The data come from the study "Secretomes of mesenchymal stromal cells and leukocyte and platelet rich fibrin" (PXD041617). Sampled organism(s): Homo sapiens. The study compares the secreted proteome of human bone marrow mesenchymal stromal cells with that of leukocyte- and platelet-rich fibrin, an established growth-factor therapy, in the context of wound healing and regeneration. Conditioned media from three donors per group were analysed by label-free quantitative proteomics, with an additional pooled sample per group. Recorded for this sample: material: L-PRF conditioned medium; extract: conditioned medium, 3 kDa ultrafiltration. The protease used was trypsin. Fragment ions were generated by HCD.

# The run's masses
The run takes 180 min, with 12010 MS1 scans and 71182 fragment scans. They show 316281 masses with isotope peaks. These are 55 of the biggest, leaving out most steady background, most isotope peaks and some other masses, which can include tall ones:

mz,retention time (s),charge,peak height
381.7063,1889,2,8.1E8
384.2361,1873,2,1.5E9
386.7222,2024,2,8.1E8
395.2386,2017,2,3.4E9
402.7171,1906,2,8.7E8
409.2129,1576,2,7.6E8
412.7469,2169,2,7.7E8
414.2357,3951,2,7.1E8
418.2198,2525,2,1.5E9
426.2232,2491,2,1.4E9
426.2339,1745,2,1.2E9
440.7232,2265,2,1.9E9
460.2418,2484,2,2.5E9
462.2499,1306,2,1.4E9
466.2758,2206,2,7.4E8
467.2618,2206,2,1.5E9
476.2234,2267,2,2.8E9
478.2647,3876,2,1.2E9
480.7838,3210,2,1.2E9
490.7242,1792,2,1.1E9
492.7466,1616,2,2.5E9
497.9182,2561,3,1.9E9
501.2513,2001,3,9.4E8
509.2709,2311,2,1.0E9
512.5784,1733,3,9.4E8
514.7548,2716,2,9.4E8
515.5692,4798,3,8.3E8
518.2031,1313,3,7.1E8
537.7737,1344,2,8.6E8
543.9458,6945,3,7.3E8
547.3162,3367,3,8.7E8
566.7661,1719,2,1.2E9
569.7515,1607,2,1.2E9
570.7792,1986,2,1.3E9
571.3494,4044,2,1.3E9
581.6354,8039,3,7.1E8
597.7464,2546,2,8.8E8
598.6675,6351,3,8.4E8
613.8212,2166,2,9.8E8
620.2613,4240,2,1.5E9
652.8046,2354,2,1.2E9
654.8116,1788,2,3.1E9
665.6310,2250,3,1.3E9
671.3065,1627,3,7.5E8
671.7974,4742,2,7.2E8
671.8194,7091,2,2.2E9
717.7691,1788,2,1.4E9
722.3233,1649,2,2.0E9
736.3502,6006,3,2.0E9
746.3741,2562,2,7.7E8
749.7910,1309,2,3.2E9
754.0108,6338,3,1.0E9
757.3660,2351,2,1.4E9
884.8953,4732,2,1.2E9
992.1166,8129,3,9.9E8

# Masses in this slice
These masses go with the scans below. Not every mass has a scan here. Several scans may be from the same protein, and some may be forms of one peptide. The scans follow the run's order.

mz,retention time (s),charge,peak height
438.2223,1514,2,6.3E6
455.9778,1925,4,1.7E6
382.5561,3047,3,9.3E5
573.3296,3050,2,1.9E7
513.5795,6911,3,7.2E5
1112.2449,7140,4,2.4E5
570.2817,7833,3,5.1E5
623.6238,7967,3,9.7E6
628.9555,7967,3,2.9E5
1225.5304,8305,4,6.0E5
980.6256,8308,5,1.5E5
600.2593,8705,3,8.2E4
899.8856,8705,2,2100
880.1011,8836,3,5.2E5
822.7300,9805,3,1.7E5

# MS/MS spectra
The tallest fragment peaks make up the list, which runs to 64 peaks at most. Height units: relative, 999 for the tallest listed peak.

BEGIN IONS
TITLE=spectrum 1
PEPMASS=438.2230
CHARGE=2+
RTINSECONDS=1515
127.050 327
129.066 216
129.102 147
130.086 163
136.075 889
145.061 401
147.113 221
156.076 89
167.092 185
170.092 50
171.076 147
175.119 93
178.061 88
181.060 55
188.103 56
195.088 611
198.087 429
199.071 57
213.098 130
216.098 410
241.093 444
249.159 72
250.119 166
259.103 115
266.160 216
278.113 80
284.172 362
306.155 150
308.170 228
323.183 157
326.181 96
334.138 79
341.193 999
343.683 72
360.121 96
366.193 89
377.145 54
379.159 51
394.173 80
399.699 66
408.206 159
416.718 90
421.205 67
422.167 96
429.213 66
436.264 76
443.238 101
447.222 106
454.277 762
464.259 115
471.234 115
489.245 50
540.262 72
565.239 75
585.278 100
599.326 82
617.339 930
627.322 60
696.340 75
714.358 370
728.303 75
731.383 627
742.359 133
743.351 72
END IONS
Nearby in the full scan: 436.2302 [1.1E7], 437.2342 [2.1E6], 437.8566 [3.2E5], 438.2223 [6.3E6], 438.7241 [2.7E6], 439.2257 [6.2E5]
Peptide: (+43.01)-TNYIGHK (prob. 0.90)
From: Thrombospondin-1 (THBS1, P07996)
Ions assigned: 341.193 y3+; 617.339 y5+; 136.075 immonium Y; 454.277 y4+; 731.383 y6+; 195.088 int(GH); 241.093 b2-H2O+; 145.061 b1+; 714.358 y6-NH3+; 284.172 y2+; 308.170 int(IGH); 147.113 y1+; 266.160 y2-H2O+; 167.092 int(GH-CO); 250.119 int(NY-CO); 130.086 y1-NH3+; 323.183 y3-H2O+; 129.102 y1-H2O+; 471.234 int(YIGH); 259.103 b2+; 422.167 b3+; 366.193 y6++; 394.173 a3+; 278.113 int(NY); 436.264 y4-H2O+; 429.213 precursor-H2O++

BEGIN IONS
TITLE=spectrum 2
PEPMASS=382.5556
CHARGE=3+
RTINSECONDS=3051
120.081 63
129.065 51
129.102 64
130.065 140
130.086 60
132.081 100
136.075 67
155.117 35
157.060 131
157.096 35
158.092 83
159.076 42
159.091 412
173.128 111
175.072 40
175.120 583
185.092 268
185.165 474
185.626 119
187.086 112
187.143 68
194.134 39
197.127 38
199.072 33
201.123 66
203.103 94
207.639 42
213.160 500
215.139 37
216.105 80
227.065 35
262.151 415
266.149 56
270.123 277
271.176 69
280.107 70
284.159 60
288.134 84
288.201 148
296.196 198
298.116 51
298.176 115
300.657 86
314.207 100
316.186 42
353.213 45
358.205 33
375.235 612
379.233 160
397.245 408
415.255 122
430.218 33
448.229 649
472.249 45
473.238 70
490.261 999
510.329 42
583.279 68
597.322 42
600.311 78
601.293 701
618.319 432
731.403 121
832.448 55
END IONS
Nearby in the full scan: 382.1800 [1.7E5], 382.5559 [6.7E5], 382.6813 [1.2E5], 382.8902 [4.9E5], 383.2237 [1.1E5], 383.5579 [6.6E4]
Peptide: IVTTLQDSIR (prob. 0.99)
From: Thrombospondin-1 (THBS1, P07996)
Ions assigned: 490.261 y4+; 601.293 y5-NH3+; 375.235 y3+; 175.120 y1+; 213.160 b2+; 185.165 a2+; 618.319 y5+; 397.245 b4-H2O+; 185.092 int(TT-H2O); 296.196 b3-H2O+; 288.201 y2+; 415.255 b4+; 731.403 y6+; 298.176 int(TTL-H2O); 173.128 int(VT-CO); 314.207 b3+; 203.103 int(TT); 300.657 y5-H2O++; 158.092 y1-NH3+; 600.311 y5-H2O+; 473.238 y4-NH3+; 271.176 y2-NH3+; 187.143 int(TL-CO); 201.123 int(VT); 832.448 y7+; 472.249 y4-H2O+; 316.186 int(TTL); 510.329 b5-H2O+; 197.127 int(TL-H2O); 215.139 int(TL); 358.205 y3-NH3+

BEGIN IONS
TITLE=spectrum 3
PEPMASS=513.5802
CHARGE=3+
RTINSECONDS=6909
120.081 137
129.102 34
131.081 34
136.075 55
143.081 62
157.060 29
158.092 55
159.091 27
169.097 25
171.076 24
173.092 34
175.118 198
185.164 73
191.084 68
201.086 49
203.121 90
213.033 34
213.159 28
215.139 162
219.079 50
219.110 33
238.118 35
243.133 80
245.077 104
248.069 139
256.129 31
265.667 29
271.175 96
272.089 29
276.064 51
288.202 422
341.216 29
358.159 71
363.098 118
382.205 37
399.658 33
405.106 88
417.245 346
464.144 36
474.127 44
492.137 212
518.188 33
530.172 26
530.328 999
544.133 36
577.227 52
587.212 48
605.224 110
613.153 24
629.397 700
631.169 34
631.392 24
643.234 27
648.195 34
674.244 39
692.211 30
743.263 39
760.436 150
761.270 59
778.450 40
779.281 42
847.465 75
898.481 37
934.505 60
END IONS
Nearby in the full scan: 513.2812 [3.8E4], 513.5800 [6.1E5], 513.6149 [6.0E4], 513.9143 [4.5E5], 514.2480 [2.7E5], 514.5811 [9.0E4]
Peptide: SC(+57.02)DELSSMVLELR (prob. 0.99)
From: Thrombospondin-1 (THBS1, P07996)
Ions assigned: 530.328 y4+; 629.397 y5+; 288.202 y2+; 417.245 y3+; 492.137 b4+; 175.118 y1+; 215.139 int(EL-CO); 760.436 y6+; 248.069 b2+; 363.098 b3+; 605.224 b5+; 245.077 int(DE); 271.175 y2-NH3+; 405.106 int(C(+57.02)DE); 243.133 int(EL); 847.465 y7+; 185.164 int(VL-CO); 358.159 int(DEL); 191.084 int(SM-CO); 934.505 y8+; 761.270 b7-H2O+; 158.092 y1-NH3+; 577.227 a5+; 276.064 int(C(+57.02)D); 219.079 int(SM); 587.212 b5-H2O+; 474.127 b4-H2O+; 779.281 b7+; 674.244 b6-H2O+; 464.144 a4+; 518.188 int(C(+57.02)DEL); 265.667 y4++; 213.159 int(VL)

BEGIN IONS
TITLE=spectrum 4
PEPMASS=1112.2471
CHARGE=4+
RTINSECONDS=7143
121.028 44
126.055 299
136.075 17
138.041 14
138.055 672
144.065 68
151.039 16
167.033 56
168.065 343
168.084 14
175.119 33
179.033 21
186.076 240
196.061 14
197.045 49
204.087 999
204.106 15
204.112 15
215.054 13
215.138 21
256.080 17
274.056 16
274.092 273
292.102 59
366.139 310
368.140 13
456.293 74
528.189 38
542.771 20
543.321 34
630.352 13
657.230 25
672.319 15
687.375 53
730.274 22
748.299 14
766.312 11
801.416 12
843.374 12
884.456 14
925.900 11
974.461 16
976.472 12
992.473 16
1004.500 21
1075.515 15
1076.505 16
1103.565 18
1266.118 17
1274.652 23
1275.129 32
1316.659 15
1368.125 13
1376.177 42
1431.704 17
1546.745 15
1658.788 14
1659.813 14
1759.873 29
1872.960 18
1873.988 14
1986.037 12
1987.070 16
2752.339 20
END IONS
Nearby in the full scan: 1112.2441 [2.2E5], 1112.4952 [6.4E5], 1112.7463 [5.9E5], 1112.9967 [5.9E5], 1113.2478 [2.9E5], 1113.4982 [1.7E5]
Peptide: GC(+57.02)SSSTSVLLTLDNNVVNGSSPAIR, glycosylated (about 1898 Da of glycan, composition uncertain) (prob. 0.90)
From: Thrombospondin-1 (THBS1, P07996)
Ions assigned: 204.087 HexNAc; 138.055 HexNAc fragment; 168.065 HexNAc-2H2O; 366.139 HexHexNAc; 274.092 NeuAc-H2O; 186.076 HexNAc-H2O; 456.293 y4+; 144.065 HexNAc fragment; 292.102 NeuAc; 687.375 y7+; 1376.177 Y1++; 528.189 Hex2HexNAc; 543.321 y5+; 175.119 y1+; 657.230 HexHexNAcNeuAc; 1274.652 Y0++; 215.138 int(LT); 974.461 b10-H2O+; 992.473 b10+; 1075.515 b11-H2O+; 748.299 b8-H2O+; 630.352 y6+; 801.416 y8+; 766.312 b8+

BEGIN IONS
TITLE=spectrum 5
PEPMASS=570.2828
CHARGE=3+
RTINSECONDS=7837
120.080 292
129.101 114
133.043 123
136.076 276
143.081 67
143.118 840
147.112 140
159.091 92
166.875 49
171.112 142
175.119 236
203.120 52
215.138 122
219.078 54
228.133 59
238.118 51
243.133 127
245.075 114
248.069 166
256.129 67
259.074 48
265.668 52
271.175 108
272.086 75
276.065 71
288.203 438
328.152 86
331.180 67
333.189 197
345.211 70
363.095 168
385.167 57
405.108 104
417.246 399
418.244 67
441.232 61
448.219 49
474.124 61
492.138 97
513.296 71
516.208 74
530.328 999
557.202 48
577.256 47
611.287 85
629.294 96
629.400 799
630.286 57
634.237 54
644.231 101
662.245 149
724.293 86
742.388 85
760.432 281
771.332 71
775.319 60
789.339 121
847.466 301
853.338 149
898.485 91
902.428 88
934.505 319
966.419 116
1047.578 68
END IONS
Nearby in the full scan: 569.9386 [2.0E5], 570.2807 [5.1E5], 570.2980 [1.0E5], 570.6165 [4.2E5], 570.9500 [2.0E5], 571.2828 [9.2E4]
Against scan 3, this peptide measures about 170.11 Da heavier. Recurring here: that scan's y2+, y3+, y4+, y4++, y5+, y6+, y7+ and y8+. Moved by the same mass: scan 3's b4+ to 662.245 (b6+ here), b5+ to 775.319 (b7+ here).
Peptide: GISC(+57.02)DELSSMVLELR (prob. 0.99)
From: Thrombospondin-1 (THBS1, P07996)
Ions assigned: 530.328 y4+; 143.118 a2+; 629.400 y5+; 288.203 y2+; 417.246 y3+; 934.505 y8+; 847.466 y7+; 760.432 y6+; 175.119 y1+; 363.095 int(SC(+57.02)D); 248.069 int(SC(+57.02)); 662.245 b6+; 171.112 b2+; 243.133 int(EL); 133.043 immonium C(cam); 215.138 int(EL-CO); 245.075 int(DE); 271.175 y2-NH3+; 405.108 int(C(+57.02)DE); 644.231 b6-H2O+; 492.138 int(SC(+57.02)DE); 276.065 int(C(+57.02)D); 513.296 y4-NH3+; 1047.578 y9+; 775.319 b7+; 219.078 int(SM); 265.668 y4++

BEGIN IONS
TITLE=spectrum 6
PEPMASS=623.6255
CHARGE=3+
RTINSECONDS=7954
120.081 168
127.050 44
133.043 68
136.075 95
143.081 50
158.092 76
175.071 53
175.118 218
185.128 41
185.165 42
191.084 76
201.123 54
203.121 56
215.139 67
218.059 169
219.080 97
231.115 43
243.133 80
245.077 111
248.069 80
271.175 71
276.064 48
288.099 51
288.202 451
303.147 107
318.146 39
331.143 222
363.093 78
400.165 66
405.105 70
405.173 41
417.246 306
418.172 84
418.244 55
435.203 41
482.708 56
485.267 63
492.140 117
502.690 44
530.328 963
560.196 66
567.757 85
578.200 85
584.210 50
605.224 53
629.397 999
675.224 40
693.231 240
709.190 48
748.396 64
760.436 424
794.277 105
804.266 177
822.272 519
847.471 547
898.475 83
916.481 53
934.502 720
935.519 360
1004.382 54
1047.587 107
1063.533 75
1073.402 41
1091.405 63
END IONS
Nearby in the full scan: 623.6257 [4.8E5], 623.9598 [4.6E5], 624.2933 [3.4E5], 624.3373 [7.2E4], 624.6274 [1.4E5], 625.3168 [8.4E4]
Against scan 5, this peptide measures about 160.03 Da heavier. Shared peaks include scan 5's y2+, y3+, y4+, y5+, y6+, y7+, y8+ and y9+. Shifted by that mass: scan 5's b2+ to 331.143 (b3+ here), b6+ to 822.272 (b7+ here).
Peptide: C(+57.02)GISC(+57.02)DELSSMVLELR (prob. 0.99)
From: Thrombospondin-1 (THBS1, P07996)
Ions assigned: 629.397 y5+; 530.328 y4+; 934.502 y8+; 847.471 y7+; 822.272 b7+; 288.202 y2+; 760.436 y6+; 417.246 y3+; 693.231 b6+; 331.143 b3+; 175.118 y1+; 804.266 b7-H2O+; 218.059 b2+; 492.140 int(SC(+57.02)DE); 245.077 int(DE); 303.147 a3+; 1047.587 y9+; 794.277 a7+; 219.080 int(SM); 578.200 b5+; 418.172 b4+; 243.133 int(EL); 248.069 int(SC(+57.02)); 191.084 int(SM-CO); 158.092 y1-NH3+; 271.175 y2-NH3+; 405.105 int(C(+57.02)DE); 133.043 a1+; 215.139 int(EL-CO); 400.165 b4-H2O+; 560.196 b5-H2O+; 1091.405 b10-H2O+; 203.121 int(MV-CO); 1004.382 b9-H2O+; 201.123 int(IS); 916.481 y8-H2O+; 175.071 int(SS); 276.064 int(C(+57.02)D); 231.115 int(MV); 675.224 b6-H2O+; 318.146 int(SMV)

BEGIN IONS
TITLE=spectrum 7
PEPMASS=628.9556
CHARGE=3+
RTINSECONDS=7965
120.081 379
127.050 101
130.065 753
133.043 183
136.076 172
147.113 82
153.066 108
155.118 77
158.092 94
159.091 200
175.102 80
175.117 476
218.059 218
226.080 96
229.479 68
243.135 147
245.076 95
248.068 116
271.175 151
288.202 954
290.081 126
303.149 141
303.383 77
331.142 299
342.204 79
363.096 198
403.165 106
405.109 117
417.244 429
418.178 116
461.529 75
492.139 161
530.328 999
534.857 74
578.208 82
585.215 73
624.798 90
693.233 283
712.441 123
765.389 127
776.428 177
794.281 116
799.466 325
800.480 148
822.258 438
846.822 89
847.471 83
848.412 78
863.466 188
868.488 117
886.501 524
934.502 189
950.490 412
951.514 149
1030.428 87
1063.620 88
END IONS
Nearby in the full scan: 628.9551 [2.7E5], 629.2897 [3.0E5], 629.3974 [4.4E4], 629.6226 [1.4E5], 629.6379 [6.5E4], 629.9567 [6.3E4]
Against scan 6, this peptide measures about 15.99 Da heavier. Shared peaks include scan 6's b3+, b4+, b5+, b6+, y1+, y2+, y3+ and y4+. Moved by the same mass: scan 6's y6+ to 776.428, y7+ to 863.466, y8+ to 950.490.
Peptide: C(+57.02)GISC(+57.02)DELSSM(+15.99)VLELR (prob. 0.99)
From: Thrombospondin-1 (THBS1, P07996)
Ions assigned: 530.328 y4+; 288.202 y2+; 886.501 y8-CH4SO+; 175.117 y1+; 417.244 y3+; 950.490 y8+; 799.466 y7-CH4SO+; 331.142 b3+; 693.233 b6+; 218.059 b2+; 363.096 int(SC(+57.02)D); 863.466 y7+; 133.043 a1+; 776.428 y6+; 492.139 int(SC(+57.02)DE); 271.175 y2-NH3+; 243.135 int(EL); 303.149 a3+; 405.109 int(C(+57.02)DE); 418.178 b4+; 248.068 int(SC(+57.02)); 245.076 int(DE); 158.092 y1-NH3+; 578.208 b5+; 342.204 int(VLE)

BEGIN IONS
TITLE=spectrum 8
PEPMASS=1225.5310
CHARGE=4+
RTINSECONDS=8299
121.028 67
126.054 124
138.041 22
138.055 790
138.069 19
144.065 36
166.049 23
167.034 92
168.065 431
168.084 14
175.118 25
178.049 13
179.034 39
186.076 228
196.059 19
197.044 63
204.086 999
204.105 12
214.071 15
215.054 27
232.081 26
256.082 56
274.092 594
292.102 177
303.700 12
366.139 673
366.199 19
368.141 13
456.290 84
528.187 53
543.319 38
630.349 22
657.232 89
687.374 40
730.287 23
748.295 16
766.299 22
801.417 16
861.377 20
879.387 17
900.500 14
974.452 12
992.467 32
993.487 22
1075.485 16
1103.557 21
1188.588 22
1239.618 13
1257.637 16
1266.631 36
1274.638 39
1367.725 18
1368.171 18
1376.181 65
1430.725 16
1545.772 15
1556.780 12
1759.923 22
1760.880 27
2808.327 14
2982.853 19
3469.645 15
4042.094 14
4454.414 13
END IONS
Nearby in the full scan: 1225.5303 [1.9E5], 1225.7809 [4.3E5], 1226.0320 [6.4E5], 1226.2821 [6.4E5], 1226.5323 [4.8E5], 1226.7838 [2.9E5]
Peptide: GC(+57.02)SSSTSVLLTLDNNVVNGSSPAIR with an N-glycan of about 2351 Da, composition not settled (prob. 0.90)
From: Thrombospondin-1 (THBS1, P07996)
Ions assigned: 204.086 HexNAc; 138.055 HexNAc fragment; 366.139 HexHexNAc; 168.065 HexNAc-2H2O; 186.076 HexNAc-H2O; 456.290 y4+; 1376.181 Y1++; 528.187 Hex2HexNAc; 687.374 y7+; 1274.638 Y0++; 543.319 y5+; 144.065 HexNAc fragment; 992.467 b10+; 175.118 y1+; 630.349 y6+; 766.299 b8+; 1188.588 b12-H2O+; 861.377 b9-H2O+; 879.387 b9+; 748.295 b8-H2O+; 801.417 y8+; 1556.780 y15+; 974.452 b10-H2O+

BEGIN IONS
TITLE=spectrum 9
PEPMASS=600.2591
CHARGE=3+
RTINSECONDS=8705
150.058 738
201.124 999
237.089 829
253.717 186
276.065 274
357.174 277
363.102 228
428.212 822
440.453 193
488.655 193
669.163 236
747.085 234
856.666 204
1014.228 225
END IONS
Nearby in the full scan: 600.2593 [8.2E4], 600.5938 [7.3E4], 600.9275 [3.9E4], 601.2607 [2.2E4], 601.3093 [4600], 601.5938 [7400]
Peptide: DLQAIC(+57.02)GISC(+57.02)DELSSM (prob. 0.85)
From: Thrombospondin-1 (THBS1, P07996)
Ions assigned: 201.124 a2+; 237.089 y2+; 428.212 b4+; 150.058 y1+; 357.174 b3+; 276.065 int(C(+57.02)D)

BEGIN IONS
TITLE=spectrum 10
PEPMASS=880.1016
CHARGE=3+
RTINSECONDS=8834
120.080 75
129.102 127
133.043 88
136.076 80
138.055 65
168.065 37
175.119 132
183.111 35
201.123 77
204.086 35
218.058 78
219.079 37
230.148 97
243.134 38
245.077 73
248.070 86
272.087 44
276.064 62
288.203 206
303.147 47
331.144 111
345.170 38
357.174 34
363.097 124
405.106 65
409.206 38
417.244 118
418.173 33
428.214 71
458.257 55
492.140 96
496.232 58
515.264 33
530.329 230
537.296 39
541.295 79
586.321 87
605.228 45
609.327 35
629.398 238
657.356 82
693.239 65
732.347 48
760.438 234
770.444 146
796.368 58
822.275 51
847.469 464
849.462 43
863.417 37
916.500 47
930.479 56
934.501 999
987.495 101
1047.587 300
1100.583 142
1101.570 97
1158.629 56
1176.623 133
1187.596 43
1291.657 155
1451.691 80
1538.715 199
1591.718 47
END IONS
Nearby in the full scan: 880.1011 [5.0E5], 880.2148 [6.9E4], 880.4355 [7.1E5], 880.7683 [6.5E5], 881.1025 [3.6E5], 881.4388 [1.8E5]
Relative to scan 6, this peptide measures about 769.43 Da heavier. Shared peaks include scan 6's y2+, y3+, y4+, y5+, y6+, y7+, y8+ and y9+. Moved by the same mass: scan 6's b2+ to 987.495 (b9+ here), b3+ to 1100.583 (b10+ here), b4+ to 1187.596 (b11+ here), b7+ to 1591.718 (b14+ here).
Peptide: TKDLQAIC(+57.02)GISC(+57.02)DELSSMVLELR (prob. 0.99)
From: Thrombospondin-1 (THBS1, P07996)
Ions assigned: 934.501 y8+; 847.469 y7+; 1047.587 y9+; 629.398 y5+; 760.438 y6+; 530.329 y4+; 288.203 y2+; 1538.715 y13+; 1291.657 y11+; 770.444 b7+; 1100.583 b10+; 1176.623 y10+; 175.119 y1+; 363.097 int(SC(+57.02)D); 417.244 y3+; 331.144 int(IC(+57.02)G); 987.495 b9+; 230.148 b2+; 492.140 int(SC(+57.02)DE); 133.043 immonium C(cam); 586.321 b5+; 248.070 int(SC(+57.02)); 657.356 b6+; 1451.691 y12+; 218.058 int(C(+57.02)G); 201.123 int(IS); 245.077 int(DE); 428.214 int(DLQA); 405.106 int(C(+57.02)DE); 276.064 int(C(+57.02)D); 796.368 b14++; 930.479 b8+; 1158.629 y10-H2O+; 458.257 b4+; 916.500 y8-H2O+; 1591.718 b14+; 1187.596 b11+; 243.134 int(EL); 219.079 int(SM); 183.111 int(IS-H2O); 357.174 int(DLQ); 418.173 int(C(+57.02)GIS)

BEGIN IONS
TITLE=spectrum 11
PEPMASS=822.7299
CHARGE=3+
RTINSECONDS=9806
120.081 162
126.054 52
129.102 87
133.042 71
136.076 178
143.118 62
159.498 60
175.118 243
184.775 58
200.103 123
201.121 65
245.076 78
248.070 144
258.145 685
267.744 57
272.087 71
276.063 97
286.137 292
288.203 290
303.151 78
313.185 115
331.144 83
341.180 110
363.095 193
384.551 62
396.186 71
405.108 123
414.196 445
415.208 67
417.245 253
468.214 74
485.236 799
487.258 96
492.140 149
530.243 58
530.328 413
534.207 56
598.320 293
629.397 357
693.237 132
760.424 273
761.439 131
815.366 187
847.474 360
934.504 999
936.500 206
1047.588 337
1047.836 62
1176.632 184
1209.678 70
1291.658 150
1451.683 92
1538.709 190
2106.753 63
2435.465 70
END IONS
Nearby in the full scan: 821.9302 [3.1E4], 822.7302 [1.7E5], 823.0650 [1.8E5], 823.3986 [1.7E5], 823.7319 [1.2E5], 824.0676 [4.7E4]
Against scan 10, the neutral mass is about 172.12 Da lighter. The peaks in common include that scan's y5+, y7+, y8+, y9+, y10+, y11+, y12+ and y13+. Shifted by that mass: that scan's b4+ to 286.137 (b2+ here), b5+ to 414.196 (b3+ here), b6+ to 485.236 (b4+ here), b7+ to 598.320 (b5+ here), b9+ to 815.366 (b7+ here).
Peptide: (+57.02)-DLQAIC(+57.02)GISC(+57.02)DELSSMVLELR (prob. 0.70)
From: Thrombospondin-1 (THBS1, P07996), if the peptide is right
Ions assigned: 934.504 y8+; 485.236 b4+; 258.145 a2+; 414.196 b3+; 530.328 y4+; 847.474 y7+; 629.397 y5+; 1047.588 y9+; 598.320 b5+; 286.137 b2+; 288.203 y2+; 417.245 y3+; 175.118 y1+; 363.095 int(SC(+57.02)D); 1538.709 y13+; 815.366 b7+; 1176.632 y10+; 1291.658 y11+; 492.140 int(SC(+57.02)DE); 248.070 int(SC(+57.02)); 405.108 int(C(+57.02)DE); 200.103 int(QA); 313.185 int(LQA); 276.063 int(C(+57.02)D); 1451.683 y12+; 331.144 int(IC(+57.02)G); 245.076 int(DE); 468.214 b4-NH3+; 396.186 b3-H2O+; 133.042 immonium C(cam)

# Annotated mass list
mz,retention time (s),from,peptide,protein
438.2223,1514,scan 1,(+43.01)-TNYIGHK,THBS1
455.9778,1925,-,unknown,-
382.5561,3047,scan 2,IVTTLQDSIR,THBS1
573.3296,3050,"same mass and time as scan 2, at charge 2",IVTTLQDSIR,THBS1
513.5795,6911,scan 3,SC(+57.02)DELSSMVLELR,THBS1
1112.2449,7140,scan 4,GC(+57.02)SSSTSVLLTLDNNVVNGSSPAIR carrying about 1898 Da of N-glycan of unsettled composition,THBS1
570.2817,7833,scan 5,GISC(+57.02)DELSSMVLELR,THBS1
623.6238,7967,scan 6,C(+57.02)GISC(+57.02)DELSSMVLELR,THBS1
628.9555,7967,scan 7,C(+57.02)GISC(+57.02)DELSSM(+15.99)VLELR,THBS1
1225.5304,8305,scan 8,GC(+57.02)SSSTSVLLTLDNNVVNGSSPAIR carrying about 2351 Da of N-glycan of unsettled composition,THBS1
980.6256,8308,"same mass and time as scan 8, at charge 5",GC(+57.02)SSSTSVLLTLDNNVVNGSSPAIR plus an N-glycan near 2351 Da; its composition is open,THBS1
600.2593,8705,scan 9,DLQAIC(+57.02)GISC(+57.02)DELSSM,THBS1
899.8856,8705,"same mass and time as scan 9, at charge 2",DLQAIC(+57.02)GISC(+57.02)DELSSM,THBS1
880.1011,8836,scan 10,TKDLQAIC(+57.02)GISC(+57.02)DELSSMVLELR,THBS1
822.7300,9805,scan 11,(+57.02)-DLQAIC(+57.02)GISC(+57.02)DELSSMVLELR (uncertain),"THBS1, if the peptide is right"

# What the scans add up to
- Scans 1, 2, 3, 4, 5, 6, 7, 8, 9 and 10: 8 peptides of Thrombospondin-1 (THBS1, P07996). These scans cover residues 231-285 and 290-299 of its 1170 residues. Scan 11 may belong here too.